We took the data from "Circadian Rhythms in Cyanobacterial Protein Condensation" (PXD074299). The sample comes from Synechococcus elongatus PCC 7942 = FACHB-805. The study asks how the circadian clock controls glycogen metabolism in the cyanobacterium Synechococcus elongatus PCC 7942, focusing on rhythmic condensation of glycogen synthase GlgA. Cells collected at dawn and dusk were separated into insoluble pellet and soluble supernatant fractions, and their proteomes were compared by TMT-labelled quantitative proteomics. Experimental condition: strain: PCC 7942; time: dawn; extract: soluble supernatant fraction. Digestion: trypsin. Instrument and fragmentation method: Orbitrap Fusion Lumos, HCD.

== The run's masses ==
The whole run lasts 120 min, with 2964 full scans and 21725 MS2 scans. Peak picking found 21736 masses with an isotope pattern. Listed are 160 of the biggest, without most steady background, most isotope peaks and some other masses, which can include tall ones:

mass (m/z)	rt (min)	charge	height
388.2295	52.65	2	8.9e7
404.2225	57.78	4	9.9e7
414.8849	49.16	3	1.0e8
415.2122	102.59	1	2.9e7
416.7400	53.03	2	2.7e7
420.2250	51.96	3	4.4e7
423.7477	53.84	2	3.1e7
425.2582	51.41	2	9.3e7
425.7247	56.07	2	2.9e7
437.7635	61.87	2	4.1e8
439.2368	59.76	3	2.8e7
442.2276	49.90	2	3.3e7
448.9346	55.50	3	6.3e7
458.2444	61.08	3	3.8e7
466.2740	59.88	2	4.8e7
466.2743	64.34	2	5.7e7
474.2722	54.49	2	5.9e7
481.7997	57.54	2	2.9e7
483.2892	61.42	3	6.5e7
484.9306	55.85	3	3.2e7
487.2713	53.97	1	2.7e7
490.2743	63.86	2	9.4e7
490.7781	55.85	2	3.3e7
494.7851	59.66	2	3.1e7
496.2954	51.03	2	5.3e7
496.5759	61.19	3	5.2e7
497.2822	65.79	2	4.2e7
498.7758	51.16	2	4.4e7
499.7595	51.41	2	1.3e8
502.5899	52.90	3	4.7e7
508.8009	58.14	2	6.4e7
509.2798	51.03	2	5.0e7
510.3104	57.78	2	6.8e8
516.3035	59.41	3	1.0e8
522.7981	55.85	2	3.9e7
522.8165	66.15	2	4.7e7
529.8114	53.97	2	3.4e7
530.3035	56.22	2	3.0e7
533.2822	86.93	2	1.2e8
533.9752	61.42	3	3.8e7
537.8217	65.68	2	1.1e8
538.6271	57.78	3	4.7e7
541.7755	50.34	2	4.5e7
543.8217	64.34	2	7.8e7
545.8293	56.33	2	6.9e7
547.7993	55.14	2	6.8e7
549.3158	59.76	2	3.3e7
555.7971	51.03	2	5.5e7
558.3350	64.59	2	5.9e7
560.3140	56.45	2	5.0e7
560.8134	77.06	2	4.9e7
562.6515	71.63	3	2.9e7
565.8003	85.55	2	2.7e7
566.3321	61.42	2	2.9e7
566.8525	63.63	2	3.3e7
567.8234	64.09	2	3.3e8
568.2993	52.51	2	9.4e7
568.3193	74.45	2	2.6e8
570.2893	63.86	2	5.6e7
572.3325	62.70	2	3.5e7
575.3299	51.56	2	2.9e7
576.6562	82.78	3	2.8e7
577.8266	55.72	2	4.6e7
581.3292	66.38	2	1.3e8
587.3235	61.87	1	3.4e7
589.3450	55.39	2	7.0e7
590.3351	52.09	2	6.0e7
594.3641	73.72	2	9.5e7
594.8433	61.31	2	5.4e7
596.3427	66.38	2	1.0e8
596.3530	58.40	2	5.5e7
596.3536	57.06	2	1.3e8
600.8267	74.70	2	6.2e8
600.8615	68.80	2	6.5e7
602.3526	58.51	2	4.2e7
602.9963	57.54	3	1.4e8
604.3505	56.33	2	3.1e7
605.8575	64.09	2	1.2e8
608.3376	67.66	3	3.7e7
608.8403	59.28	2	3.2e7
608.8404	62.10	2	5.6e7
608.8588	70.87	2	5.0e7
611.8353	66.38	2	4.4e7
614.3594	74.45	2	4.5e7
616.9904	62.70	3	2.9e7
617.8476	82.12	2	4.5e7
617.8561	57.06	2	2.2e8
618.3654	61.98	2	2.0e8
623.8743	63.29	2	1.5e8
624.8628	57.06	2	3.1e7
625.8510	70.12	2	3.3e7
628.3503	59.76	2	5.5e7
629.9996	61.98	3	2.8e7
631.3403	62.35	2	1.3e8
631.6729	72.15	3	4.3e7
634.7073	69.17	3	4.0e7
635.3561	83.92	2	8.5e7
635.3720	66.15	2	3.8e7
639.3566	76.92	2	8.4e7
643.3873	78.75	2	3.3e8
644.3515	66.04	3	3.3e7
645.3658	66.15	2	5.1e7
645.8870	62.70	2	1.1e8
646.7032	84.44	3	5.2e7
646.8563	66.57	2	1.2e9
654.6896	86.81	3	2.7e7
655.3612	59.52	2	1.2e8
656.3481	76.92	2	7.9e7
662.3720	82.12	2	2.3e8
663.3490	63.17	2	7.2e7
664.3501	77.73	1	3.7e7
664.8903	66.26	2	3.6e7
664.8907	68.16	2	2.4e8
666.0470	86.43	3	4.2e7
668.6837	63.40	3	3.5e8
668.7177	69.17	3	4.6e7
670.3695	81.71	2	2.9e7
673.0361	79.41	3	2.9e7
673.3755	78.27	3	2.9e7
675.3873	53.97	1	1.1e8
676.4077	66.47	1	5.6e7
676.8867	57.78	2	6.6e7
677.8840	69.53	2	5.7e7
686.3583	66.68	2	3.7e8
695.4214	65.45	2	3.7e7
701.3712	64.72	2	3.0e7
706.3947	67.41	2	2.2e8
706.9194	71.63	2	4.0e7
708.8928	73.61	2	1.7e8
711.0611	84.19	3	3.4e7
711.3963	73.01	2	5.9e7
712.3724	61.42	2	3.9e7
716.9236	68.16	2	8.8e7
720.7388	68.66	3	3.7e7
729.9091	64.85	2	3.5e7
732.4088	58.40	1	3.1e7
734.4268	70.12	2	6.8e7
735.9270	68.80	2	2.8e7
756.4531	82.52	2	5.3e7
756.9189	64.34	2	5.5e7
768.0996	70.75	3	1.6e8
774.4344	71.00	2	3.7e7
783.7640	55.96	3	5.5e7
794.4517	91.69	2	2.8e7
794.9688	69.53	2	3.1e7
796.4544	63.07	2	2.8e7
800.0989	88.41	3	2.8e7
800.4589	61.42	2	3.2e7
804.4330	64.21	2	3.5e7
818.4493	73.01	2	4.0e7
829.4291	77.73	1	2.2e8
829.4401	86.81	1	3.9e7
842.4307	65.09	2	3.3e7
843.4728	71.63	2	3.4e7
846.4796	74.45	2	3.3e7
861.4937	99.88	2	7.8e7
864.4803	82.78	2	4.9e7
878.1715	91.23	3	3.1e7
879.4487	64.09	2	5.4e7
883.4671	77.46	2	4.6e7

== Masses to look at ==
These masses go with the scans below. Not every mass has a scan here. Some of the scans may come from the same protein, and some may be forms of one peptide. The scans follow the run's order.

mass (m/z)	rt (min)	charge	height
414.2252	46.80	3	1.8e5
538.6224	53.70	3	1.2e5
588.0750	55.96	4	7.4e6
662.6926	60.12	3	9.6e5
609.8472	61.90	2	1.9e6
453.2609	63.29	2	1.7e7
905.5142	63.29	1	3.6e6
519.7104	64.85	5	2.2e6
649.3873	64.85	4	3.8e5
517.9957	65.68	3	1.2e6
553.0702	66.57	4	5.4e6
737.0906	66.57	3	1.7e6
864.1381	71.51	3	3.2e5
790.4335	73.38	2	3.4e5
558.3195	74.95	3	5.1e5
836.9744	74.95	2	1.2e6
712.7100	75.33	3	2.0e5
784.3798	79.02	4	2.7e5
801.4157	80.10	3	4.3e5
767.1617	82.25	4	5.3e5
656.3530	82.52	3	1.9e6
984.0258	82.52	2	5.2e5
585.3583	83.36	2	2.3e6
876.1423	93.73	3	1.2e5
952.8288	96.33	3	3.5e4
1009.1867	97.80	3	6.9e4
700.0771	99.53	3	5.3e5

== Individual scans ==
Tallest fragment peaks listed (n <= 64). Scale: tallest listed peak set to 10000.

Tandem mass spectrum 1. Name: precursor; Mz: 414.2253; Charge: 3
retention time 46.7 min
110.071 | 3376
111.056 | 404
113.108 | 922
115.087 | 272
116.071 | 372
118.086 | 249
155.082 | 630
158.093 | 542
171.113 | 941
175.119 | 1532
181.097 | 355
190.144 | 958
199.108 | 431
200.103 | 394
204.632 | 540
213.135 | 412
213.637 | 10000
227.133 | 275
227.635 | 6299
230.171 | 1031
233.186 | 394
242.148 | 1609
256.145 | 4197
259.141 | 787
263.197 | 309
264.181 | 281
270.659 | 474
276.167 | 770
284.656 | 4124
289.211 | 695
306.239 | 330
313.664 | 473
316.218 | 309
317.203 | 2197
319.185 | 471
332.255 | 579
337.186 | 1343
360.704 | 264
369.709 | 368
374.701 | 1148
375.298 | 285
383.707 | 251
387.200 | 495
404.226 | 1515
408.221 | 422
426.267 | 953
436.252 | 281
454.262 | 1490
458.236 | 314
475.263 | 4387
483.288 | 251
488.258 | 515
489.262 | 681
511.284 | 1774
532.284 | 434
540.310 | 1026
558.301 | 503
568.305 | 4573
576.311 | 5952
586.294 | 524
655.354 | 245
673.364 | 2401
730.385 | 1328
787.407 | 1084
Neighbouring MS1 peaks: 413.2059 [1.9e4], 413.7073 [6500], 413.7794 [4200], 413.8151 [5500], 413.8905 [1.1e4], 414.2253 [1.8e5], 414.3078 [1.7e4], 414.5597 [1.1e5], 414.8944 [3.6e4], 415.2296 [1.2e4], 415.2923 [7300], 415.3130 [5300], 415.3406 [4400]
What each peak is:
175.119  y1 +R
276.167  y2 +T
404.226  y3 +Q
475.263  y4 +A
576.311  y5 +T
673.364  y6 +P
337.186  y6^2+
730.385  y7 +G
787.407  y8 +G
317.203  b1 +(+229.16)-S
454.262  b2 +H
227.635  b2^2+
511.284  b3 +G
256.145  b3^2+
568.305  b4 +G
284.656  b4^2+
383.707  b6^2+ +PT
158.093  y1-NH3
259.141  y2-NH3
387.200  y3-NH3
458.236  y4-NH3
558.301  y5-H2O
655.354  y6-H2O
436.252  b2-H2O
374.701  b6-H2O^2+
289.211  a1
426.267  a2
483.288  a3
540.310  a4
408.221  p-H2O^3+
155.082  internal GP
171.113  internal PT-CO
181.097  internal PT-H2O
199.108  internal PT
200.103  internal AQ
110.071  imm(H)
230.171  cleaved tag
Peptide call: (+229.16)-SHGGPTAQTR
Conf.: 99%
Next best: none in contention

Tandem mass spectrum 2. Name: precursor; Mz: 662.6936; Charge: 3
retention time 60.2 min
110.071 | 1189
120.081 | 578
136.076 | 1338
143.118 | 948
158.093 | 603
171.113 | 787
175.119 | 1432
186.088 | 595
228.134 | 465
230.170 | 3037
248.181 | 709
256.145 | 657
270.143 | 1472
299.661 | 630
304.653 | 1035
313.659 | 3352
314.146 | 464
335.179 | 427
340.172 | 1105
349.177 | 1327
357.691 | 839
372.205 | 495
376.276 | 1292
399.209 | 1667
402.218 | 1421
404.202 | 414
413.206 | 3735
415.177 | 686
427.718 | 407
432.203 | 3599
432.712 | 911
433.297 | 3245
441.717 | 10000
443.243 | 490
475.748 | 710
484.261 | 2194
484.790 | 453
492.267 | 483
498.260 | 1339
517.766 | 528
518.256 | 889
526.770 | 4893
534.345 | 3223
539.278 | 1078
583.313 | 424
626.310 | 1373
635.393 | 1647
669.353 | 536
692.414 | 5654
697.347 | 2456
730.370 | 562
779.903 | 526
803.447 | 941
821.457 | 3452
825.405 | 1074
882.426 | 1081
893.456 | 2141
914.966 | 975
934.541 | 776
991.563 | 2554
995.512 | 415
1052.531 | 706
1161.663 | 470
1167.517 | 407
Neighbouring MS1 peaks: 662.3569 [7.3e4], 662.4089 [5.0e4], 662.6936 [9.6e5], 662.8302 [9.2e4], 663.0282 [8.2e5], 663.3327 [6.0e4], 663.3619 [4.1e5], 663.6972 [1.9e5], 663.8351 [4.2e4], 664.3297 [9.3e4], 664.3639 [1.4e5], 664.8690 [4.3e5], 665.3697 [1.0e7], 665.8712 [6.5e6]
What each peak is:
376.276  y1 +K(+229.16)
433.297  y2 +G
534.345  y3 +T
635.393  y4 +T
692.414  y5 +G
821.457  y6 +E
934.541  y7 +L
991.563  y8 +G
1161.663  y10 +GL
402.218  b2 +(+229.16)-GD
539.278  b3 +H
270.143  b3^2+
626.310  b4 +S
313.659  b4^2+
697.347  b5 +A
349.177  b5^2+
825.405  b6 +Q
413.206  b6^2+
882.426  b7 +G
441.717  b7^2+
995.512  b8 +L
498.260  b8^2+
1052.531  b9 +G
526.770  b9^2+
583.313  b10^2+ +L
803.447  y6-H2O
304.653  b4-H2O^2+
340.172  b5-H2O^2+
404.202  b6-H2O^2+
432.712  b7-H2O^2+
517.766  b9-H2O^2+
518.256  b9-NH3^2+
669.353  a5
143.118  internal GL-CO
158.093  internal QG-CO
171.113  internal GL
186.088  internal QG
228.134  internal GLG
110.071  imm(H)
230.170  cleaved tag
Peptide call: (+229.16)-GDHSAQGLGLEGTTGK(+229.16)
Conf.: 99%
Next best: none in contention

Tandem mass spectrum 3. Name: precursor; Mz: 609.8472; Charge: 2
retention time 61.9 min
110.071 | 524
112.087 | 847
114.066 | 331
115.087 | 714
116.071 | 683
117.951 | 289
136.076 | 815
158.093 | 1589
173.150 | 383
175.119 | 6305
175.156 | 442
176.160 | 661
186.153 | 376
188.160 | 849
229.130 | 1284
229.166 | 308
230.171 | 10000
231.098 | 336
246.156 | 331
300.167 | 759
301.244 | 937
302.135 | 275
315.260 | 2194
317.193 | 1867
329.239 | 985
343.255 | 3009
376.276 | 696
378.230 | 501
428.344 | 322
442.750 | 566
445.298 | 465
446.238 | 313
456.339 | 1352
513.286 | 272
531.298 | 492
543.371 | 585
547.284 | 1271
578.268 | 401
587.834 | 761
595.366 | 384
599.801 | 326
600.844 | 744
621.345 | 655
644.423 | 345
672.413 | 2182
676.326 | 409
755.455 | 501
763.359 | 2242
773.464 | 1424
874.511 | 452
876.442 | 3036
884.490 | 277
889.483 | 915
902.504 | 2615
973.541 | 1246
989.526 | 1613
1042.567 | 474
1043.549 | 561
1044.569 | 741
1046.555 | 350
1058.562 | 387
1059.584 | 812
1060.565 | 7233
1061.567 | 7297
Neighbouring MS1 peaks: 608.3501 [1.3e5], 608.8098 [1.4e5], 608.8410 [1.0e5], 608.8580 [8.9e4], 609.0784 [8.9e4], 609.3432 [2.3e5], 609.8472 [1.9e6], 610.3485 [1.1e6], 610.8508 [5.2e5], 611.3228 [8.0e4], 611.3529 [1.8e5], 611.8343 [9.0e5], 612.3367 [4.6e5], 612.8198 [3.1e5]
What each peak is:
175.119  y1 +R
246.156  y2 +A
317.193  y3 +A
446.238  y4 +E
547.284  y5 +T
676.326  y6 +E
763.359  y7 +S
876.442  y8 +I
343.255  b1 +(+229.16)-L
456.339  b2 +I
543.371  b3 +S
672.413  b4 +E
773.464  b5 +T
902.504  b6 +E
973.541  b7 +A
1044.569  b8 +A
158.093  y1-NH3
229.130  y2-NH3
300.167  y3-NH3
755.455  b5-H2O
884.490  b6-H2O
315.260  a1
428.344  a2
644.423  a4
874.511  a6
600.844  p-H2O^2+
231.098  internal ET
302.135  internal TEA
112.087  imm(R-NH3)
230.171  cleaved tag
Peptide call: (+229.16)-LISETEAAR
Conf.: 99%
Next best: none in contention

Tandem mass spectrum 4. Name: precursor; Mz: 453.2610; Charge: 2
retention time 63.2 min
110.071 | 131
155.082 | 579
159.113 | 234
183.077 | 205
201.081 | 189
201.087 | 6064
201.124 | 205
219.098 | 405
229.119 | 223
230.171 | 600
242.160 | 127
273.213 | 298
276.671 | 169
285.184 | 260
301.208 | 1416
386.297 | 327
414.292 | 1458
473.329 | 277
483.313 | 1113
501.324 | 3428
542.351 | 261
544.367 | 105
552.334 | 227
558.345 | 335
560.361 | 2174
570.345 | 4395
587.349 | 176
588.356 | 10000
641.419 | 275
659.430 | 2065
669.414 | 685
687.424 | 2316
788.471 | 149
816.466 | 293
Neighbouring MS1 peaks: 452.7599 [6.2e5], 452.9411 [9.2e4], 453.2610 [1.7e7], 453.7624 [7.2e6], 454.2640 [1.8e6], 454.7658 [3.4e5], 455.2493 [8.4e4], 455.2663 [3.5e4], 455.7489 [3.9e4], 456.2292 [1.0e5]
What each peak is:
219.098  y2 +EA
301.208  b1 +(+229.16)-A
414.292  b2 +L
501.324  b3 +S
588.356  b4 +S
687.424  b5 +V
816.466  b6 +E
201.087  y2-H2O
483.313  b3-H2O
570.345  b4-H2O
669.414  b5-H2O
273.213  a1
386.297  a2
473.329  a3
560.361  a4
659.430  a5
788.471  a6
201.124  internal LS
229.119  internal VE
230.171  cleaved tag
Peptide call: (+229.16)-ALSSVEA
Conf.: 99%
Next best: none in contention

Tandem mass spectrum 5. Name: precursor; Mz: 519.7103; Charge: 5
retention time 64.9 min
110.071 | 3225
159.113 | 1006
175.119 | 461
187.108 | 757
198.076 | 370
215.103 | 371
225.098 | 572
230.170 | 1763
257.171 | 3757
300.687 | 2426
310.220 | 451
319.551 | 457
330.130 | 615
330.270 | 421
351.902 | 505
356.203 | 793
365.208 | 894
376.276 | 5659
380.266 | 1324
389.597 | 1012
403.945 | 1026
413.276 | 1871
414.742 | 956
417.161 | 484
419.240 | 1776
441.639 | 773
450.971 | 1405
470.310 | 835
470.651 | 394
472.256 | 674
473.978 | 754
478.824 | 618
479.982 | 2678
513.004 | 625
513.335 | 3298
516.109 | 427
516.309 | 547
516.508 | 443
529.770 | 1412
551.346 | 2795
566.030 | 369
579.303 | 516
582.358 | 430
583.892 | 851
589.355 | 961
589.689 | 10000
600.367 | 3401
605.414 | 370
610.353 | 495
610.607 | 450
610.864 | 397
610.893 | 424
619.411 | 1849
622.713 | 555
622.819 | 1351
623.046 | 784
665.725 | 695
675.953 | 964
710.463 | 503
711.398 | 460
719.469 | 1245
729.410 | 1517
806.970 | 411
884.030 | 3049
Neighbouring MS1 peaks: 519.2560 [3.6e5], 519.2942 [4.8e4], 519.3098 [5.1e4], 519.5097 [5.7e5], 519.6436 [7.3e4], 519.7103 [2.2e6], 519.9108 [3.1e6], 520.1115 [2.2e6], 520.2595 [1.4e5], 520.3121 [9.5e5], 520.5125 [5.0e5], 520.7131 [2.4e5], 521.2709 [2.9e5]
What each peak is:
376.276  y1 +K(+229.16)
513.335  y2 +H
257.171  y2^2+
600.367  y3 +S
300.687  y3^2+
729.410  y4 +E
365.208  y4^2+
414.742  y5^2+ +V
472.256  y6^2+ +D
529.770  y7^2+ +D
579.303  y8^2+ +V
622.819  y9^2+ +S
478.824  b4^2+
319.551  b4^3+
351.902  b5^3+ +P
583.892  b6^2+ +I
389.597  b6^3+
619.411  b7^2+ +A
413.276  b7^3+
675.953  b8^2+ +L
450.971  b8^3+
719.469  b9^2+ +S
479.982  b9^3+
513.004  b10^3+ +V
551.346  b11^3+ +D
884.030  b12^2+ +D
589.689  b12^3+
622.713  b13^3+ +V
665.725  b14^3+ +E
711.398  y4-H2O
356.203  y4-H2O^2+
582.358  b3-NH3
470.310  b4-NH3^2+
610.893  b7-NH3^2+
710.463  b9-H2O^2+
516.109  p-H2O^5+
516.309  p-NH3^5+
159.113  internal SV-CO
187.108  internal SV
215.103  internal VD
225.098  internal SH
330.130  internal VDD
417.161  internal SVDD
110.071  imm(H)
230.170  cleaved tag
516.508  p-NH3^5+ isotope
623.046  b13^3+ isotope
Peptide call: (+229.16)-RNVK(+229.16)PIALSVDDVESHK(+229.16)
Conf.: 99%
Next best: none in contention

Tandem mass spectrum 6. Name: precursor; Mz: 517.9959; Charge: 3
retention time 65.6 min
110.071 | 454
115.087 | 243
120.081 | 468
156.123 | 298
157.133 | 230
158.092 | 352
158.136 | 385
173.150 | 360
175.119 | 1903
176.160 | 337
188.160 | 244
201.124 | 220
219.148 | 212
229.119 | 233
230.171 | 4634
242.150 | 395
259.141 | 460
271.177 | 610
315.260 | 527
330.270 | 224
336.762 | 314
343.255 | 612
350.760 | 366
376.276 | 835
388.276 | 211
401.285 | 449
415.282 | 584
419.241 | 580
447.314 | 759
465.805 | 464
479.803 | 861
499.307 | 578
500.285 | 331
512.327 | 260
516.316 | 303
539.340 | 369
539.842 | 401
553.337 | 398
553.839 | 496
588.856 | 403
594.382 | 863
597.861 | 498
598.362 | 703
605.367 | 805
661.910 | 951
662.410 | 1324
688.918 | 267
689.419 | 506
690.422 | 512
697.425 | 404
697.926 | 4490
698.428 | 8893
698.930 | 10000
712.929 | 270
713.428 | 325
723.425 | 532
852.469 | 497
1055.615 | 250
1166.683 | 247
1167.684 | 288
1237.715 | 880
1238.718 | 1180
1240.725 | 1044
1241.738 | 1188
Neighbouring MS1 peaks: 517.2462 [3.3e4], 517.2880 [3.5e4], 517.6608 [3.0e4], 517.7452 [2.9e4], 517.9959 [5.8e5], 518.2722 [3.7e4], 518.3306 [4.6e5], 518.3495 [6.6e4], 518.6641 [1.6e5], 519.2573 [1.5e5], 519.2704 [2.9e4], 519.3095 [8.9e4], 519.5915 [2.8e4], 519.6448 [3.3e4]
What each peak is:
376.276  y1 +K(+229.16)
447.314  y2 +A
594.382  y3 +F
723.425  y4 +E
852.469  y5 +E
605.367  y6^2+ +K(+229.16)
343.255  b1 +(+229.16)-L
350.760  b2^2+ +K(+229.16)
415.282  b3^2+ +E
479.803  b4^2+ +E
553.337  b5^2+ +F
588.856  b6^2+ +A
315.260  a1
120.081  imm(F)
230.171  cleaved tag
553.839  b5^2+ isotope
Peptide call: (+229.16)-LK(+229.16)EEFAK(+229.16)
Conf.: 90%
Next best: none in contention

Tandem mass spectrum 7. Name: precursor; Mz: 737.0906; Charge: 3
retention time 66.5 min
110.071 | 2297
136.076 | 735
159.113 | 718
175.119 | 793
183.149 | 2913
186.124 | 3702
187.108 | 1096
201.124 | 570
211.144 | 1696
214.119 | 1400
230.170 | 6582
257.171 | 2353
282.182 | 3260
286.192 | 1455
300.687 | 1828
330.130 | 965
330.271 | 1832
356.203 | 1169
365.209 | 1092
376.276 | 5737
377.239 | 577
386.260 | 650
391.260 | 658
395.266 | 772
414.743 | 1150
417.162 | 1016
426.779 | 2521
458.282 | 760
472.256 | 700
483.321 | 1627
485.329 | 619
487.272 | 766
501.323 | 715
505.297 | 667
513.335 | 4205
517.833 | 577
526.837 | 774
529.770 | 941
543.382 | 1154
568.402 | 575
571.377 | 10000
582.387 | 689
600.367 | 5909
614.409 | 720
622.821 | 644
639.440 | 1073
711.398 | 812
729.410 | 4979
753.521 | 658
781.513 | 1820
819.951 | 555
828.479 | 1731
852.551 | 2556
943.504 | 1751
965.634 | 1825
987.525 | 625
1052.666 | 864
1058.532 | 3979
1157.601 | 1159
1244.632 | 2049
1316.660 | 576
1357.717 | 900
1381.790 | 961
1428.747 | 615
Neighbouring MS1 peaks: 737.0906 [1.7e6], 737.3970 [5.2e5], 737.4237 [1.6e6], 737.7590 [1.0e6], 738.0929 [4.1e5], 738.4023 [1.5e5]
Relative to scan 5, the neutral mass is about 385.27 Da lighter. The peaks in common include that scan's y3, y3^2+, y4, y4^2+, y5^2+, y6^2+, y7^2+ and y9^2+. Moved by the same mass, divided by the ion's charge: that scan's b4^2+ to 286.192 (b3^2+ here), b6^2+ to 391.260 (b5^2+ here), b7^2+ to 426.779 (b6^2+ here), b8^2+ to 483.321 (b7^2+ here), b9^2+ to 526.837 (b8^2+ here).
What each peak is:
376.276  y1 +K(+229.16)
513.335  y2 +H
257.171  y2^2+
600.367  y3 +S
300.687  y3^2+
729.410  y4 +E
365.209  y4^2+
828.479  y5 +V
414.743  y5^2+
943.504  y6 +D
472.256  y6^2+
1058.532  y7 +D
529.770  y7^2+
1157.601  y8 +V
1244.632  y9 +S
622.821  y9^2+
1357.717  y10 +L
1428.747  y11 +A
819.951  y13^2+ +PI
214.119  b2 +NV
571.377  b3 +K(+229.16)
286.192  b3^2+
781.513  b5 +PI
391.260  b5^2+
852.551  b6 +A
426.779  b6^2+
965.634  b7 +L
483.321  b7^2+
1052.666  b8 +S
526.837  b8^2+
1381.790  b11 +VDD
711.398  y4-H2O
356.203  y4-H2O^2+
517.833  b8-H2O^2+
186.124  a2
543.382  a3
753.521  a5
159.113  internal SV-CO
183.149  internal PI-CO
187.108  internal SV
201.124  internal LS
211.144  internal PI
282.182  internal PIA
330.130  internal VDD
395.266  internal PIAL
417.162  internal SVDD
568.402  internal K(+229.16)PI
639.440  internal K(+229.16)PIA
110.071  imm(H)
230.170  cleaved tag
Peptide call: NVK(+229.16)PIALSVDDVESHK(+229.16)
Conf.: 99%
Next best: none in contention

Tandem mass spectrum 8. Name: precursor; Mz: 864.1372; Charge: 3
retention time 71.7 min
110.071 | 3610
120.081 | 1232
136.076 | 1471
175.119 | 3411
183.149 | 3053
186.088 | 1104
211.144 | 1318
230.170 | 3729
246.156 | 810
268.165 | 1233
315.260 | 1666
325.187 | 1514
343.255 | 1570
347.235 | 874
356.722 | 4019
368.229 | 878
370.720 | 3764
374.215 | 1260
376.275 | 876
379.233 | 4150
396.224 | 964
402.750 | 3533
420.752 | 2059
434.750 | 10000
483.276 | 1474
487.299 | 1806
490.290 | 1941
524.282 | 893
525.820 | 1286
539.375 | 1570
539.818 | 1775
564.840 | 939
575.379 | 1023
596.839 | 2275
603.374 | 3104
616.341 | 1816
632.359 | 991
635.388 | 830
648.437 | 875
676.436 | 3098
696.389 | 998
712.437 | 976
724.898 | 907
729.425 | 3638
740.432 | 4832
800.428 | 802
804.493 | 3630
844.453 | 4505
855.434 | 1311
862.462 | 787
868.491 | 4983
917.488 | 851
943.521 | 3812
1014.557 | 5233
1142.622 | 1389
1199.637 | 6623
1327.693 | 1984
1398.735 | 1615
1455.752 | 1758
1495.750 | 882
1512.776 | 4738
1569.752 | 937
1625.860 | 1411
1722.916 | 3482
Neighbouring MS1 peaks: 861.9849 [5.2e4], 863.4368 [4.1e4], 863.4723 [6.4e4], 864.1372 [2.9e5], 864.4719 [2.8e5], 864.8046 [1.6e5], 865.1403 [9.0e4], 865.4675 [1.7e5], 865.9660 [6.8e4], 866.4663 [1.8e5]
What each peak is:
175.119  y1 +R
246.156  y2 +A
374.215  y3 +Q
487.299  y4 +I
616.341  y5 +E
729.425  y6 +I
844.453  y7 +D
943.521  y8 +V
1014.557  y9 +A
1142.622  y10 +Q
1199.637  y11 +G
1327.693  y12 +Q
1398.735  y13 +A
1455.752  y14 +G
1512.776  y15 +G
1625.860  y16 +L
1722.916  y17 +P
343.255  b1 +(+229.16)-I
490.290  b2 +M(+15.99)
603.374  b3 +I
740.432  b4 +H
370.720  b4^2+
868.491  b5 +Q
434.750  b5^2+
483.276  b6^2+ +P
539.818  b7^2+ +L
596.839  b9^2+ +GG
632.359  b10^2+ +A
696.389  b11^2+ +Q
724.898  b12^2+ +G
1495.750  y15-NH3
539.375  b3-CH4SO
676.436  b4-CH4SO
804.493  b5-CH4SO
315.260  a1
575.379  a3
712.437  a4
183.149  internal PL-CO
186.088  internal QG
211.144  internal PL
268.165  internal PLG
325.187  internal PLGG
396.224  internal QPLG
524.282  internal PLGGAQ
110.071  imm(H)
230.170  cleaved tag
Peptide call: (+229.16)-IM(+15.99)IHQPLGGAQGQAVDIEIQAR
Conf.: 99%
Next best: none in contention

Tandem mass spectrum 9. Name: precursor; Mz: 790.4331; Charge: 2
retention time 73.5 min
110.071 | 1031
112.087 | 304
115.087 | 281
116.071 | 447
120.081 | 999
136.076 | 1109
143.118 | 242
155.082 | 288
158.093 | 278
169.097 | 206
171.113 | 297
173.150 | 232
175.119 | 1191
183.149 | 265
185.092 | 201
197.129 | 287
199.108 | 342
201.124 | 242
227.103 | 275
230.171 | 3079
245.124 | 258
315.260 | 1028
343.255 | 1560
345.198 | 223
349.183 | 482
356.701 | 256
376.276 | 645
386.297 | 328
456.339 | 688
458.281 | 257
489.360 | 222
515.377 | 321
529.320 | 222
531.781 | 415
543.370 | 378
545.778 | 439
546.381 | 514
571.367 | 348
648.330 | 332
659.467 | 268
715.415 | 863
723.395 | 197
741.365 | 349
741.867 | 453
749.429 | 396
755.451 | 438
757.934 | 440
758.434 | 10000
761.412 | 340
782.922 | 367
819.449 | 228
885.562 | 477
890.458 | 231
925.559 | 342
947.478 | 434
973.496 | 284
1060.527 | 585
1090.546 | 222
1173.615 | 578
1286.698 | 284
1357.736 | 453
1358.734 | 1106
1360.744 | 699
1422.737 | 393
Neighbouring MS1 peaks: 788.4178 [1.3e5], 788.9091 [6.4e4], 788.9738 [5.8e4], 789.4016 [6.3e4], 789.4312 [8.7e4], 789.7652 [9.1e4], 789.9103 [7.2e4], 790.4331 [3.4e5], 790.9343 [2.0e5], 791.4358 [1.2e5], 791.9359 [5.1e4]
What each peak is:
175.119  y1 +R
349.183  y3 +SS
648.330  y6 +GIE
761.412  y7 +I
890.458  y8 +E
343.255  b1 +(+229.16)-L
456.339  b2 +L
543.370  b3 +S
819.449  b5 +M(+15.99)E
158.093  y1-NH3
245.124  y2-NH3
973.496  y9-CH4SO
1060.527  y10-CH4SO
1173.615  y11-CH4SO
755.451  b5-CH4SO
925.559  b7-CH4SO
315.260  a1
515.377  a3
758.434  p-CH4SO^2+
112.087  imm(R-NH3)
230.171  cleaved tag
Peptide call: (+229.16)-LLSM(+15.99)EIGIESSR
Conf.: 99%
Next best: none in contention

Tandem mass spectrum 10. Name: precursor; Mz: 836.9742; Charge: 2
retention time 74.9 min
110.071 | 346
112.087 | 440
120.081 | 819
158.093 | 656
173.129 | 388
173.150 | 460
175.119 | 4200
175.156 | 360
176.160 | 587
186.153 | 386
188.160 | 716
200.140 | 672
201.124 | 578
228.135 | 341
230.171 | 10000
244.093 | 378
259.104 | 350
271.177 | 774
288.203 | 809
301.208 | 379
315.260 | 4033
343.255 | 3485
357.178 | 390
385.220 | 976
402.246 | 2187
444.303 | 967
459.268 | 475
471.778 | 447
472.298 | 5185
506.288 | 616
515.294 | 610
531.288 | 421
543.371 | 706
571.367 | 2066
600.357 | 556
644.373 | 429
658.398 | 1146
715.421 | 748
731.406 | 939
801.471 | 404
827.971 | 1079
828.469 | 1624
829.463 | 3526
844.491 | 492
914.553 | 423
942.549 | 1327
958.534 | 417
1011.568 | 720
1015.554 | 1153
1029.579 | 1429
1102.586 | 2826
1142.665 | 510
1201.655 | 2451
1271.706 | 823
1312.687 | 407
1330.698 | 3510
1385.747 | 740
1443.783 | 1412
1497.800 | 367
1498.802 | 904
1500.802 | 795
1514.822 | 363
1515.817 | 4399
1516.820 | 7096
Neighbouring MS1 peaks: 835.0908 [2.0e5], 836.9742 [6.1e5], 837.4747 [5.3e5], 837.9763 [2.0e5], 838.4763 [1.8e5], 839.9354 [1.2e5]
What each peak is:
175.119  y1 +R
288.203  y2 +I
402.246  y3 +N
531.288  y4 +E
644.373  y5 +L
731.406  y6 +S
844.491  y7 +I
958.534  y8 +N
1015.554  y9 +G
1102.586  y10 +S
1201.655  y11 +V
1330.698  y12 +E
343.255  b1 +(+229.16)-I
472.298  b2 +E
571.367  b3 +V
658.398  b4 +S
715.421  b5 +G
829.463  b6 +N
942.549  b7 +I
1029.579  b8 +S
1142.665  b9 +L
1271.706  b10 +E
1385.747  b11 +N
158.093  y1-NH3
271.177  y2-NH3
385.220  y3-NH3
1312.687  y12-H2O
1011.568  b8-H2O
315.260  a1
444.303  a2
543.371  a3
801.471  a6
914.553  a7
827.971  p-H2O^2+
828.469  p-NH3^2+
173.129  internal IS-CO
200.140  internal NI-CO
201.124  internal IS
228.135  internal NI
244.093  internal EN
259.104  internal SGN
357.178  internal LEN
112.087  imm(R-NH3)
230.171  cleaved tag
Peptide call: (+229.16)-IEVSGNISLENIR
Conf.: 99%
Next best: none in contention

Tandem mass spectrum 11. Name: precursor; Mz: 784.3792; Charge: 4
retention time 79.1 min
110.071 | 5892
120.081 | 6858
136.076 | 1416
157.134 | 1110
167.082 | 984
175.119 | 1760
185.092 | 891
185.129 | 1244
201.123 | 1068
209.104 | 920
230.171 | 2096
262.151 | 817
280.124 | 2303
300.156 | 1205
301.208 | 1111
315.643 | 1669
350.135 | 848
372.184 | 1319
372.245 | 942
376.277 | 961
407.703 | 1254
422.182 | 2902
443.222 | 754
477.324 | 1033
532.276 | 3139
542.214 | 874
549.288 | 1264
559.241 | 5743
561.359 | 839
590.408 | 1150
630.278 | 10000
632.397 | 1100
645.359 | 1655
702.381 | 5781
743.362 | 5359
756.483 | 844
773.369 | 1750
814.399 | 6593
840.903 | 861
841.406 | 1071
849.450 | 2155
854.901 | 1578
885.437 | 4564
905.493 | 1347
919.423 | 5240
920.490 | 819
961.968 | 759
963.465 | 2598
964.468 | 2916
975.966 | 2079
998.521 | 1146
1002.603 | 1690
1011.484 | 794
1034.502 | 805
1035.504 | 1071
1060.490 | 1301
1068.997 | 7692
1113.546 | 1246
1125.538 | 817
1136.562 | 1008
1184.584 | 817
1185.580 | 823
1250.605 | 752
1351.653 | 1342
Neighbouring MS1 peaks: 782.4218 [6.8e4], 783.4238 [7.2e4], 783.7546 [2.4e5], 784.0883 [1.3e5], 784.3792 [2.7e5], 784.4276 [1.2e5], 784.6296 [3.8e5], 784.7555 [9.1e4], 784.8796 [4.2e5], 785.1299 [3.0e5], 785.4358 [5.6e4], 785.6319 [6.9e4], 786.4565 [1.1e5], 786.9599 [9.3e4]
What each peak is:
175.119  y1 +R
262.151  y2 +S
422.182  y3 +C(+57.02)
559.241  y4 +H
280.124  y4^2+
630.278  y5 +A
315.643  y5^2+
743.362  y6 +I
372.184  y6^2+
814.399  y7 +A
407.703  y7^2+
885.437  y8 +A
443.222  y8^2+
998.521  y9 +L
1113.546  y10 +D
1184.584  y11 +A
301.208  b1 +(+229.16)-A
372.245  b2 +A
532.276  b3 +C(+57.02)
645.359  b4 +L
702.381  b5 +G
849.450  b6 +F
920.490  b7 +A
1136.562  b9 +TD
1250.605  b10 +N
1351.653  b11 +T
773.369  b13^2+ +HG
854.901  b14^2+ +Y
919.423  b15^2+ +E
975.966  b16^2+ +I
1011.484  b17^2+ +A
1068.997  b18^2+ +D
1125.538  b19^2+ +L
542.214  y4-NH3
1060.490  b18-NH3^2+
157.134  internal IA-CO
185.129  internal IA
209.104  internal AH
300.156  internal IAD
350.135  internal GYE
110.071  imm(H)
120.081  imm(F)
136.076  imm(Y)
230.171  cleaved tag
1185.580  y11 isotope
Peptide call: (+229.16)-AAC(+57.02)LGFATDNTHGYEIADLAAIAHC(+57.02)SR
Conf.: 99%
Next best: none in contention

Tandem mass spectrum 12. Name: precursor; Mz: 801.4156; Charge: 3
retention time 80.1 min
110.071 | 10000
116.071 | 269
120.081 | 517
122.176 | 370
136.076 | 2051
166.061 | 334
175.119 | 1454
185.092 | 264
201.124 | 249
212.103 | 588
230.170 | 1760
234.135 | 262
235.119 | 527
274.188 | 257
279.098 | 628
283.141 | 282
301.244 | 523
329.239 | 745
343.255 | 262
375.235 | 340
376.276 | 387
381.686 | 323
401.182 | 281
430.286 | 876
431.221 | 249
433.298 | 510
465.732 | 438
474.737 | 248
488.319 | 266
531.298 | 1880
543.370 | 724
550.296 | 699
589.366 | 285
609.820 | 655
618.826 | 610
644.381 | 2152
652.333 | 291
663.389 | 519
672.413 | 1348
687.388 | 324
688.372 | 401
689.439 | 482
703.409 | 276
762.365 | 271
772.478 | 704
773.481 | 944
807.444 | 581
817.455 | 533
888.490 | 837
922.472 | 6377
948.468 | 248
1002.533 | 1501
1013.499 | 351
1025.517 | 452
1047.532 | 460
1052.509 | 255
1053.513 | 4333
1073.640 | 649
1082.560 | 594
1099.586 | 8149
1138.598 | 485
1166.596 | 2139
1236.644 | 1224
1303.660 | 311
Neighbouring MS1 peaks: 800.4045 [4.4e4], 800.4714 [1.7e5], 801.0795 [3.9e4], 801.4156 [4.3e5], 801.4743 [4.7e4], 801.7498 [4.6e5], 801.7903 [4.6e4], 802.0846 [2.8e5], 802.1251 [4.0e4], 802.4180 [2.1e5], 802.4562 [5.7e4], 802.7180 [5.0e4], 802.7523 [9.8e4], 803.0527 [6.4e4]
What each peak is:
175.119  y1 +R
274.188  y2 +V
375.235  y3 +T
488.319  y4 +L
589.366  y5 +T
703.409  y6 +N
817.455  y7 +N
888.490  y8 +A
1002.533  y9 +N
1099.586  y10 +P
550.296  y10^2+
1236.644  y11 +H
618.826  y11^2+
329.239  b1 +(+229.16)-V
531.298  b3 +SD
644.381  b4 +L
807.444  b5 +Y
922.472  b6 +D
1053.513  b7 +M
1166.596  b8 +I
1303.660  b9 +H
652.333  b9^2+
1082.560  y10-NH3
609.820  y11-H2O^2+
301.244  a1
1025.517  a7
1138.598  a8
201.124  internal TV
212.103  internal PN
235.119  internal HP
279.098  internal YD
283.141  internal PNA
401.182  internal ANNT
110.071  imm(H)
136.076  imm(Y)
230.170  cleaved tag
Peptide call: (+229.16)-VSDLYDMIHPNANNTLTVR
Conf.: 99%
Next best: none in contention

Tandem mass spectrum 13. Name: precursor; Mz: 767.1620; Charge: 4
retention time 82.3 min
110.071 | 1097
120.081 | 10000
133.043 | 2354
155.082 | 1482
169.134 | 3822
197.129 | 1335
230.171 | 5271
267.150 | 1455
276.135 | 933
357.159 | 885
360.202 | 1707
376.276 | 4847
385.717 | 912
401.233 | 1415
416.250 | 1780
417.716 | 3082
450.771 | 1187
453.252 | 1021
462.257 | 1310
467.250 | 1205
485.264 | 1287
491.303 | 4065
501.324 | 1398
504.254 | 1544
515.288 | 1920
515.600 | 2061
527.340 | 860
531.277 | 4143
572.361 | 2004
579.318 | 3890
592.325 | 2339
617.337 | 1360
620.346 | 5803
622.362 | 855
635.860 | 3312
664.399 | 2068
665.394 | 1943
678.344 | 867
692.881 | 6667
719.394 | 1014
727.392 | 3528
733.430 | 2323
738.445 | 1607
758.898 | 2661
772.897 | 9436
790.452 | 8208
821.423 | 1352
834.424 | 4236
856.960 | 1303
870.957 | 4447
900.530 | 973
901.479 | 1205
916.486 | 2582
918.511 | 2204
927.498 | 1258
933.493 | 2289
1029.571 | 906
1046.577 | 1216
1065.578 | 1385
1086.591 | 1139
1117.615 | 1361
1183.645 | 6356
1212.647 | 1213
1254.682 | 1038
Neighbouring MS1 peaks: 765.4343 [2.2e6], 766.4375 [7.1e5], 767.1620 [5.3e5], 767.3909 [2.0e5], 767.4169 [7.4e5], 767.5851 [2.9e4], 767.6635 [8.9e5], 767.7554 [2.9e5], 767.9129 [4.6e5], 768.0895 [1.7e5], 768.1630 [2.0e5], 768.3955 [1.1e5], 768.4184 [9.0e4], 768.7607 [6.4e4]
What each peak is:
376.276  y1 +K(+229.16)
491.303  y2 +D
620.346  y3 +E
733.430  y4 +L
790.452  y5 +G
918.511  y6 +Q
1065.578  y7 +F
1212.647  y8 +F
527.340  b3 +(+229.16)-SPI
664.399  b4 +H
401.233  b5^2+ +H
900.530  b6 +V
450.771  b6^2+
1029.571  b7 +E
515.288  b7^2+
579.318  b8^2+ +Q
635.860  b9^2+ +L
692.881  b10^2+ +N
462.257  b10^3+
772.897  b11^2+ +C(+57.02)
515.600  b11^3+
821.423  b12^2+ +P
870.957  b13^2+ +V
927.498  b14^2+ +I
901.479  y6-NH3
169.134  internal PV-CO
197.129  internal PV
276.135  internal FQ
357.159  internal C(+57.02)PV
485.264  internal PIHH
110.071  imm(H)
120.081  imm(F)
133.043  imm(C(cam))
230.171  cleaved tag
Peptide call: (+229.16)-SPIHHVEQLNC(+57.02)PVIFFQGLEDK(+229.16)
Conf.: 99%
Next best: none in contention
Likely co-fragmented peptide: (+229.16)-TVAAM(+15.99)DVLAPGIGEIIGGSQR, 3+, precursor 767.42. Ions: b3 501.324, y5 504.254, b4 572.361, y6 617.337, b5 719.394, b6 834.424, y9 916.486, b7 933.493, b8 1046.577, y11 1086.591, b9 1117.615, y12 1183.645, y13 1254.682

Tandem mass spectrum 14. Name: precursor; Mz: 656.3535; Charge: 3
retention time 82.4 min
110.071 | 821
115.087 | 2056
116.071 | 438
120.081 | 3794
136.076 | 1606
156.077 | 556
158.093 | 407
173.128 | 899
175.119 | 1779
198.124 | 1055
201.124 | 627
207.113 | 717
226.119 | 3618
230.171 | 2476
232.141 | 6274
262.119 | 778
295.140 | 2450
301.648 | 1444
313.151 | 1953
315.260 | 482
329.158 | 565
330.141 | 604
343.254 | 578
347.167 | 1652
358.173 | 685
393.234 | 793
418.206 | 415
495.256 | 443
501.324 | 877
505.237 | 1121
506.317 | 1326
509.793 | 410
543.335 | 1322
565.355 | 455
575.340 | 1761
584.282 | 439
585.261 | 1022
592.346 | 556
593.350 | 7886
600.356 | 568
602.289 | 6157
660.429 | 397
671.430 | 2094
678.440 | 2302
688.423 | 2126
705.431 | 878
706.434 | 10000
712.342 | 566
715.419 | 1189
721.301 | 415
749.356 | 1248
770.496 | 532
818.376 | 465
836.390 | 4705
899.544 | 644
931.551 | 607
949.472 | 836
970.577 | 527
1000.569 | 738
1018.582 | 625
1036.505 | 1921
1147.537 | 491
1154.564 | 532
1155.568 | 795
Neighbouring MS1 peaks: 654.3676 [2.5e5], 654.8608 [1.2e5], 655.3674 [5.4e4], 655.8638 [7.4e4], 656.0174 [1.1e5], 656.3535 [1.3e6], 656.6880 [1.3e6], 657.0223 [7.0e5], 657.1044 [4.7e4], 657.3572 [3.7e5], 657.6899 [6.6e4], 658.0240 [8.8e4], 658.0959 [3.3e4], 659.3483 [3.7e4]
What each peak is:
175.119  y1 +R
232.141  y2 +G
347.167  y3 +N(+0.98)
418.206  y4 +A
505.237  y5 +S
602.289  y6 +P
301.648  y6^2+
749.356  y7 +F
836.390  y8 +S
949.472  y9 +I
1036.505  y10 +S
393.234  b1 +(+229.16)-Y
506.317  b2 +L
593.350  b3 +S
706.434  b4 +I
931.551  b6 +PQ
1018.582  b7 +S
158.093  y1-NH3
329.158  y3-H2O
330.141  y3-NH3
584.282  y6-H2O
585.261  y6-NH3
818.376  y8-H2O
1147.537  y11-NH3
575.340  b3-H2O
688.423  b4-H2O
1000.569  b7-H2O
565.355  a3
678.440  a4
173.128  internal LS-CO
198.124  internal PQ-CO
201.124  internal LS
226.119  internal PQ
295.140  internal PQS-H2O
313.151  internal PQS
120.081  imm(F)
136.076  imm(Y)
230.171  cleaved tag
Peptide call: (+229.16)-YLSIPQSISFPSAN(+0.98)GR
Conf.: 99%
Next best: none in contention

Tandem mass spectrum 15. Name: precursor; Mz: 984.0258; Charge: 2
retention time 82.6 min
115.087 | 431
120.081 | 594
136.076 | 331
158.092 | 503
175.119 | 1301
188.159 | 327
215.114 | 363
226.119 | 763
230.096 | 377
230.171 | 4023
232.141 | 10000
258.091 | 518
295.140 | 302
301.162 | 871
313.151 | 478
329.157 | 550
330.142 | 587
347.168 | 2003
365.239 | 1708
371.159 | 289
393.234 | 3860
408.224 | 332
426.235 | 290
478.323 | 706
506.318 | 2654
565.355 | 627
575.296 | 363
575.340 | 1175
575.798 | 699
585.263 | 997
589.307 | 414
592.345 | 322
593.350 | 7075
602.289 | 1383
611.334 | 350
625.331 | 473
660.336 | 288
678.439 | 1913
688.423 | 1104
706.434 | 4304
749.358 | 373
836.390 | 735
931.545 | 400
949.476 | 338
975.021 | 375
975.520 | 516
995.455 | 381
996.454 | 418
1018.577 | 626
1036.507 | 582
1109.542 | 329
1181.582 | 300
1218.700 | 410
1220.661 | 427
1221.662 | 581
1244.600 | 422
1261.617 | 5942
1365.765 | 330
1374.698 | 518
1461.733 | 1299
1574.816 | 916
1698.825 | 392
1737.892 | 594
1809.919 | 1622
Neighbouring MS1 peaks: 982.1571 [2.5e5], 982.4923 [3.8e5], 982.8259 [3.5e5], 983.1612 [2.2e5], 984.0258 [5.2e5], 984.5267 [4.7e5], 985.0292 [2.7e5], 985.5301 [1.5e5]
The same neutral mass as scan 14, at another charge and at about the same time. Recurring here: that scan's y1, y2, y3, y6, y7, y8, y9 and y10.
What each peak is:
175.119  y1 +R
232.141  y2 +G
347.168  y3 +N(+0.98)
602.289  y6 +PSA
749.358  y7 +F
836.390  y8 +S
949.476  y9 +I
1036.507  y10 +S
1261.617  y12 +PQ
1374.698  y13 +I
1461.733  y14 +S
1574.816  y15 +L
393.234  b1 +(+229.16)-Y
506.318  b2 +L
593.350  b3 +S
706.434  b4 +I
931.545  b6 +PQ
1018.577  b7 +S
1218.700  b9 +IS
1365.765  b10 +F
158.092  y1-NH3
215.114  y2-NH3
329.157  y3-H2O
330.142  y3-NH3
585.263  y6-NH3
1244.600  y12-NH3
575.340  b3-H2O
688.423  b4-H2O
365.239  a1
478.323  a2
565.355  a3
678.439  a4
975.021  p-H2O^2+
975.520  p-NH3^2+
226.119  internal PQ
295.140  internal PQS-H2O
313.151  internal PQS
371.159  internal PSAN(+0.98)
426.235  internal SIPQ
660.336  internal PQSISF
120.081  imm(F)
136.076  imm(Y)
230.171  cleaved tag
Peptide call: (+229.16)-YLSIPQSISFPSAN(+0.98)GR
Conf.: 99%
Next best: none in contention

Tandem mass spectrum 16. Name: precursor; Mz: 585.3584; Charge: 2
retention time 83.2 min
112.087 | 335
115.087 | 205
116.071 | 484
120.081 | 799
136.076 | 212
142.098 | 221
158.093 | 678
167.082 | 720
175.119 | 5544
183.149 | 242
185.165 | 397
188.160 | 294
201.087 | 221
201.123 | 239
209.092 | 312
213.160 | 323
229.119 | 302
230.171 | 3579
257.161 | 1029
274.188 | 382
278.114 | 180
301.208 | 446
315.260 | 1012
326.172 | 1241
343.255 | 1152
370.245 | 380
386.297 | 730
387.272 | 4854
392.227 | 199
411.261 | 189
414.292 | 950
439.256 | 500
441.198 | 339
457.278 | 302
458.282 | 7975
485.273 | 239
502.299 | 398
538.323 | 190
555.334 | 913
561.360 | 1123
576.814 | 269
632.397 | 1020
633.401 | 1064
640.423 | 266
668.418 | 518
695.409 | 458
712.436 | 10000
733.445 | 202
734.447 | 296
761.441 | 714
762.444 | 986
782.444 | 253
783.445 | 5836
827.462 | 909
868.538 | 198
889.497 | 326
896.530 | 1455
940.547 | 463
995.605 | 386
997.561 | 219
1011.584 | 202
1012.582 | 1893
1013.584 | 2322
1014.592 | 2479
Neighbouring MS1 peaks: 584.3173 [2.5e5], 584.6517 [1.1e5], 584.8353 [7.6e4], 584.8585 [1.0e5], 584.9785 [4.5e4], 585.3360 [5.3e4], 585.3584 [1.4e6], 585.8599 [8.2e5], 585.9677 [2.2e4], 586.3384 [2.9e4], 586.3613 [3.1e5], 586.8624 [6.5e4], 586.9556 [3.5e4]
What each peak is:
175.119  y1 +R
274.188  y2 +V
387.272  y3 +L
502.299  y4 +D
712.436  y6 +PL
827.462  y7 +D
343.255  b1 +(+229.16)-L
458.282  b2 +D
555.334  b3 +P
668.418  b4 +L
783.445  b5 +D
896.530  b6 +L
995.605  b7 +V
158.093  y1-NH3
257.161  y2-NH3
370.245  y3-NH3
485.273  y4-NH3
695.409  y6-NH3
315.260  a1
640.423  a4
868.538  a6
185.165  internal LV-CO
201.123  internal LD-CO
213.160  internal LV
229.119  internal LD
326.172  internal DPL
439.256  internal PLDL
441.198  internal DPLD
538.323  internal PLDLV
112.087  imm(R-NH3)
230.171  cleaved tag
Peptide call: (+229.16)-LDPLDLVR
Conf.: 99%
Next best: none in contention

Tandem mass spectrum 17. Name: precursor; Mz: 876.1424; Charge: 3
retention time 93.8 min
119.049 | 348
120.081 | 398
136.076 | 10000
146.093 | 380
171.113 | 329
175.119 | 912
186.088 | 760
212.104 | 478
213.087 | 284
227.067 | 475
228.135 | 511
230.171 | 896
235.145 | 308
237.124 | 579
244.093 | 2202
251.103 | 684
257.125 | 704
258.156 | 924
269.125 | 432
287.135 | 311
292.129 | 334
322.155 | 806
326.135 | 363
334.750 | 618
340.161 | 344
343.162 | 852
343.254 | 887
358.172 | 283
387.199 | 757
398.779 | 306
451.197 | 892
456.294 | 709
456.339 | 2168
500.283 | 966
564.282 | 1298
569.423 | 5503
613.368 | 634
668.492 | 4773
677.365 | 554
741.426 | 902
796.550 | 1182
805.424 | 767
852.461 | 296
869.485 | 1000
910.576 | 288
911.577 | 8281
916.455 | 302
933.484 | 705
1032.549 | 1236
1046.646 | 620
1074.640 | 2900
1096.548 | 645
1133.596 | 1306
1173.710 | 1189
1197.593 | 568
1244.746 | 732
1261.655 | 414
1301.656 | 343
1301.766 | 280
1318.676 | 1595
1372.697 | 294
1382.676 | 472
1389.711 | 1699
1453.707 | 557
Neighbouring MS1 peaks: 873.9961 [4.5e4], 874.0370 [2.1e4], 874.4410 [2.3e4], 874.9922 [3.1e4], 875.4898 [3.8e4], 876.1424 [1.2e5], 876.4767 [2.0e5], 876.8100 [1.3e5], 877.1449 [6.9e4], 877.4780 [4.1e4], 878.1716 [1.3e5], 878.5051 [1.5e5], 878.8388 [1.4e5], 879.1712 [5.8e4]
What each peak is:
175.119  y1 +R
322.155  y2 +M(+15.99)
451.197  y3 +E
564.282  y4 +L
677.365  y5 +I
805.424  y6 +Q
933.484  y7 +Q
1096.548  y8 +Y
1197.593  y9 +T
1382.676  y11 +GQ
1453.707  y12 +A
343.254  b1 +(+229.16)-L
456.339  b2 +L
569.423  b3 +L
668.492  b4 +V
796.550  b5 +Q
911.577  b6 +D
1074.640  b7 +Y
1173.710  b8 +V
1244.746  b9 +A
1301.766  b10 +G
258.156  y2-CH4SO
387.199  y3-CH4SO
500.283  y4-CH4SO
613.368  y5-CH4SO
741.426  y6-CH4SO
869.485  y7-CH4SO
916.455  y7-NH3
1032.549  y8-CH4SO
1133.596  y9-CH4SO
1261.655  y10-CH4SO
1318.676  y11-CH4SO
1389.711  y12-CH4SO
1046.646  a7
171.113  internal VA
186.088  internal GQ
228.135  internal VQ
244.093  internal QD
257.125  internal QQ
269.125  internal GQT-H2O
287.135  internal GQT
292.129  internal YQ
343.162  internal VQD
358.172  internal AGQT
136.076  imm(Y)
230.171  cleaved tag
Peptide call: (+229.16)-LLLVQDYVAGQTYQQILEM(+15.99)R
Conf.: 99%
Next best: none in contention

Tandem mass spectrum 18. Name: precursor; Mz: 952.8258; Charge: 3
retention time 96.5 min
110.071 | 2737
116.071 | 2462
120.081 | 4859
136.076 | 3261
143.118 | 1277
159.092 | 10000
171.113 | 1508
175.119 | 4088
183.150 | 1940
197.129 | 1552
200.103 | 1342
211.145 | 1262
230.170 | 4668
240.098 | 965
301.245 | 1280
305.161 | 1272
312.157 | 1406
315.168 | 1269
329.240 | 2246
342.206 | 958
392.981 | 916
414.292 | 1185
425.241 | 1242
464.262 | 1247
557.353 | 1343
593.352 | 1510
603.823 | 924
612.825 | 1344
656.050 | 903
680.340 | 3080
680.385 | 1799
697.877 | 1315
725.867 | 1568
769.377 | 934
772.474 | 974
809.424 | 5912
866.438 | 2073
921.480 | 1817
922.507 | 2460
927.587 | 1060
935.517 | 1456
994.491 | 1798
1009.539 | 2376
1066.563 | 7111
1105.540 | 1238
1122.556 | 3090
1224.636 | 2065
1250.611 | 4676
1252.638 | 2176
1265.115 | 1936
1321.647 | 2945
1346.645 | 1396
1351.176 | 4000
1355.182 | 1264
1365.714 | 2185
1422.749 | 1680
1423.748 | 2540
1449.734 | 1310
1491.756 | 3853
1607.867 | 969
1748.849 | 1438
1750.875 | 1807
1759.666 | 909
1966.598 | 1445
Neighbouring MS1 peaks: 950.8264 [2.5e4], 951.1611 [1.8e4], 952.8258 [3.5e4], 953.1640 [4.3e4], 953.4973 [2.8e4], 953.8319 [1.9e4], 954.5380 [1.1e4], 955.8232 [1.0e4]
What each peak is:
175.119  y1 +R
464.262  y4 +AAF
680.340  y6 +SE
866.438  y8 +SV
994.491  y9 +Q
1122.556  y10 +Q
1250.611  y11 +Q
1321.647  y12 +A
1491.756  y14 +GI
593.352  b3 +(+229.16)-YSI
680.385  b4 +S
809.424  b5 +E
922.507  b6 +L
1009.539  b7 +S
1066.563  b8 +G
1252.638  b9 +W
1365.714  b10 +L
1422.749  b11 +G
305.161  y2-NH3
1105.540  y10-NH3
1224.636  a9
143.118  internal LG-CO
171.113  internal LG
200.103  internal AQ
315.168  internal QSV
120.081  imm(F)
136.076  imm(Y)
159.092  imm(W)
230.170  cleaved tag
1423.748  b11 isotope
Peptide call: (+229.16)-YSISELSGWLGIAQQQSVSEAAFR
Conf.: 99%
Next best: none in contention

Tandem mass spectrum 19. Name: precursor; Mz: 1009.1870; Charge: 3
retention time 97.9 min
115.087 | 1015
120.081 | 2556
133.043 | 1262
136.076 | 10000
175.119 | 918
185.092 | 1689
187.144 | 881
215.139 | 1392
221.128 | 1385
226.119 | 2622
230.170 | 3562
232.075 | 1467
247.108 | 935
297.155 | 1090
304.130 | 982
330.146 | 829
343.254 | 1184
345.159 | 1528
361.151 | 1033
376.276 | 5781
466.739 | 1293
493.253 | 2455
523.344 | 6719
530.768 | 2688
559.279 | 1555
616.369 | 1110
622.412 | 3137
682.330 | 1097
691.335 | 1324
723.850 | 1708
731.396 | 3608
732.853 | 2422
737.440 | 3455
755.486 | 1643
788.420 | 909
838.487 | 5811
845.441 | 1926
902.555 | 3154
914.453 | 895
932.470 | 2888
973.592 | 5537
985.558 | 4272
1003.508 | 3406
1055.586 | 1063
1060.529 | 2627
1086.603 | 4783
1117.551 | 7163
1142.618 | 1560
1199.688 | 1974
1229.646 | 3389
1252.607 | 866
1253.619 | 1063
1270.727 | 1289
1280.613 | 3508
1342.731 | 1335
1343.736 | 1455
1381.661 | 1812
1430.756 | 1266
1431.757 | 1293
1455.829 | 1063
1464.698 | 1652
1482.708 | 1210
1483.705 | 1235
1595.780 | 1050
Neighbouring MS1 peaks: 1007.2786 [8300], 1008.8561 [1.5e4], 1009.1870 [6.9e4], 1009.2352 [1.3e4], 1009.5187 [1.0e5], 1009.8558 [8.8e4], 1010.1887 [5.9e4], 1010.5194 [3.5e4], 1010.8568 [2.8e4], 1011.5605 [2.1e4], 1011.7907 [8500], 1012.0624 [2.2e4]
What each peak is:
376.276  y1 +K(+229.16)
523.344  y2 +F
622.412  y3 +V
737.440  y4 +D
838.487  y5 +T
985.558  y6 +F
1086.603  y7 +T
1199.688  y8 +L
1270.727  y9 +A
1430.756  y10 +C(+57.02)
343.254  b1 +(+229.16)-L
616.369  b3 +C(+57.02)I
731.396  b4 +D
788.420  b5 +G
845.441  b6 +G
932.470  b7 +S
1003.508  b8 +A
1060.529  b9 +G
1117.551  b10 +G
1280.613  b11 +Y
1381.661  b12 +T
1482.708  b13 +T
1595.780  b14 +L
1253.619  y22-NH3^2+
914.453  b7-H2O
1464.698  b13-H2O
1252.607  a11
187.144  internal TL-CO
215.139  internal TL
232.075  internal C(+57.02)A
345.159  internal LC(+57.02)A
120.081  imm(F)
133.043  imm(C(cam))
136.076  imm(Y)
230.170  cleaved tag
1431.757  y10 isotope
1483.705  b13 isotope
Peptide call: (+229.16)-LC(+57.02)IDGGSAGGYTTLC(+57.02)ALTFTDVFK(+229.16)
Conf.: 99%
Next best: none in contention

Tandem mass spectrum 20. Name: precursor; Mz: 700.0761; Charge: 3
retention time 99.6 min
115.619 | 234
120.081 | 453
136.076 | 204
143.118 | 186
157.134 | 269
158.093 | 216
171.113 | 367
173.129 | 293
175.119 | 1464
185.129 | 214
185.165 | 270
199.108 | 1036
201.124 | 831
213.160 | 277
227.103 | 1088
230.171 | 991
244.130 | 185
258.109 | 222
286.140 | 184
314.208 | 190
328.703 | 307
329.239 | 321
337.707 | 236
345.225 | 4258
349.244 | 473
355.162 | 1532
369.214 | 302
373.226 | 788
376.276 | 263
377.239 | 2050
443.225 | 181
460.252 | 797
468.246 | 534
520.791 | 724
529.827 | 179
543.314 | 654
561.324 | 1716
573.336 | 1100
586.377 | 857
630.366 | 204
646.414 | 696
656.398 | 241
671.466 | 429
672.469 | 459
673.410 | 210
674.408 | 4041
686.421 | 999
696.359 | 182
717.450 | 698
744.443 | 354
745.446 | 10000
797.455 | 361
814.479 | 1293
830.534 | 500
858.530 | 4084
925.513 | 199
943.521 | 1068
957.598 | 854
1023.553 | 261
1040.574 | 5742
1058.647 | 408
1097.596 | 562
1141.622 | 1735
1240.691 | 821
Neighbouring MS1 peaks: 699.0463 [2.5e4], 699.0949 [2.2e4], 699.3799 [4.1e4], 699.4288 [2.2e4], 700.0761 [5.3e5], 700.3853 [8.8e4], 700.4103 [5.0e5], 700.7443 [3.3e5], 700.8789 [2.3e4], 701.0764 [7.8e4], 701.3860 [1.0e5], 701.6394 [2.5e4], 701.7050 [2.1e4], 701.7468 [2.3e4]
What each peak is:
175.119  y1 +R
345.225  y3 +GL
460.252  y4 +D
573.336  y5 +L
686.421  y6 +L
814.479  y7 +Q
943.521  y8 +E
1040.574  y9 +P
520.791  y9^2+
1141.622  y10 +T
1240.691  y11 +V
377.239  b1 +(+229.16)-F
561.324  b3 +PS
674.408  b4 +L
745.446  b5 +A
858.530  b6 +I
957.598  b7 +V
1058.647  b8 +T
158.093  y1-NH3
443.225  y4-NH3
797.455  y7-NH3
925.513  y8-H2O
1023.553  y9-NH3
543.314  b3-H2O
656.398  b4-H2O
349.244  a1
646.414  a4
717.450  a5
830.534  a6
143.118  internal GL-CO
157.134  internal LA-CO
171.113  internal GL
173.129  internal SL-CO
185.129  internal LA
185.165  internal IV-CO
199.108  internal TP
201.124  internal SL
213.160  internal IV
227.103  internal PE
258.109  internal EQ
286.140  internal LDG
314.208  internal IVT
355.162  internal PEQ
369.214  internal PSLA
468.246  internal PEQL
696.359  internal PEQLLD
120.081  imm(F)
230.171  cleaved tag
Peptide call: (+229.16)-FPSLAIVTPEQLLDGLR
Conf.: 99%
Next best: none in contention

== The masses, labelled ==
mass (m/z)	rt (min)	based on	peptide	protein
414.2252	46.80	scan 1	(+229.16)-SHGGPTAQTR	Probable peptidase (Q31LI6)
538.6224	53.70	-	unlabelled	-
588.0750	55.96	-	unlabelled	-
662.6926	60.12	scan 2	(+229.16)-GDHSAQGLGLEGTTGK(+229.16)	Probable nicotinate-nucleotide pyrophosphorylase [carboxylating] (Q31PN8)
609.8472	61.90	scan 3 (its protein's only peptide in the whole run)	(+229.16)-LISETEAAR	Phosphate ABC transporter permease (Q31LA4) (rests on one peptide)
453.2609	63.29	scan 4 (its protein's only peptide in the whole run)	(+229.16)-ALSSVEA	isiA (rests on one peptide)
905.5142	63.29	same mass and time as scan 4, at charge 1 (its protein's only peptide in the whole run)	(+229.16)-ALSSVEA	isiA (rests on one peptide)
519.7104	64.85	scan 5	(+229.16)-RNVK(+229.16)PIALSVDDVESHK(+229.16)	1-Cys peroxiredoxin (Q31KE0)
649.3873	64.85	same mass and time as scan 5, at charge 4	(+229.16)-RNVK(+229.16)PIALSVDDVESHK(+229.16)	1-Cys peroxiredoxin (Q31KE0)
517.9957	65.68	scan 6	(+229.16)-LK(+229.16)EEFAK(+229.16)	1-Cys peroxiredoxin (Q31KE0)
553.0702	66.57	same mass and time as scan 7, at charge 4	NVK(+229.16)PIALSVDDVESHK(+229.16)	1-Cys peroxiredoxin (Q31KE0)
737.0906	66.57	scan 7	NVK(+229.16)PIALSVDDVESHK(+229.16)	1-Cys peroxiredoxin (Q31KE0)
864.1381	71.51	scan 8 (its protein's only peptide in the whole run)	(+229.16)-IM(+15.99)IHQPLGGAQGQAVDIEIQAR	clpP2 (rests on one peptide)
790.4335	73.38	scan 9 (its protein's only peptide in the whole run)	(+229.16)-LLSM(+15.99)EIGIESSR	Replicative DNA helicase (Q31NL4) (rests on one peptide)
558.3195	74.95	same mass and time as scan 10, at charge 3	(+229.16)-IEVSGNISLENIR	Probable nicotinate-nucleotide pyrophosphorylase [carboxylating] (Q31PN8)
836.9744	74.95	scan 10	(+229.16)-IEVSGNISLENIR	Probable nicotinate-nucleotide pyrophosphorylase [carboxylating] (Q31PN8)
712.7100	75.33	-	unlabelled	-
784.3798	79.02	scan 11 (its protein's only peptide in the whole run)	(+229.16)-AAC(+57.02)LGFATDNTHGYEIADLAAIAHC(+57.02)SR	Glucanase (Q31KW9) (rests on one peptide)
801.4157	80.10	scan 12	(+229.16)-VSDLYDMIHPNANNTLTVR	1-Cys peroxiredoxin (Q31KE0)
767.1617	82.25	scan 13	(+229.16)-SPIHHVEQLNC(+57.02)PVIFFQGLEDK(+229.16)	Probable peptidase (Q31LI6)
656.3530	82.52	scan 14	(+229.16)-YLSIPQSISFPSAN(+0.98)GR	Probable peptidase (Q31LI6)
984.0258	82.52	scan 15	(+229.16)-YLSIPQSISFPSAN(+0.98)GR	Probable peptidase (Q31LI6)
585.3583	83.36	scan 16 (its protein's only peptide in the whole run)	(+229.16)-LDPLDLVR	bioB (rests on one peptide)
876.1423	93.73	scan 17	(+229.16)-LLLVQDYVAGQTYQQILEM(+15.99)R	non-specific serine/threonine protein kinase (Q31P68)
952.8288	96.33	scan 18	(+229.16)-YSISELSGWLGIAQQQSVSEAAFR	non-specific serine/threonine protein kinase (Q31P68)
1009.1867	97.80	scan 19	(+229.16)-LC(+57.02)IDGGSAGGYTTLC(+57.02)ALTFTDVFK(+229.16)	Probable peptidase (Q31LI6)
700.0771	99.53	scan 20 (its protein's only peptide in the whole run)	(+229.16)-FPSLAIVTPEQLLDGLR	PIN domain-containing protein (Q31QU7) (rests on one peptide)

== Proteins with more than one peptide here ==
- Scans 1, 13, 14, 15 and 19: 4 peptides of Probable peptidase (Synpcc7942_2053, Q31LI6). These scans cover residues 364-379, 407-416, 482-505 and 549-570 of its 643 residues.
- Scans 2 and 10: 2 peptides of Probable nicotinate-nucleotide pyrophosphorylase [carboxylating] (Synpcc7942_0951, Q31PN8). These scans cover residues 23-38 and 241-253 of its 282 residues.
- Scans 5, 6, 7 and 12: 4 peptides of 1-Cys peroxiredoxin (Synpcc7942_2449, Q31KE0). These scans cover residues 55-78 and 104-122 of its 211 residues.
- Scans 17 and 18: 2 peptides of non-specific serine/threonine protein kinase (Synpcc7942_1121, Q31P68). These scans cover residues 109-128 and 498-521 of its 719 residues.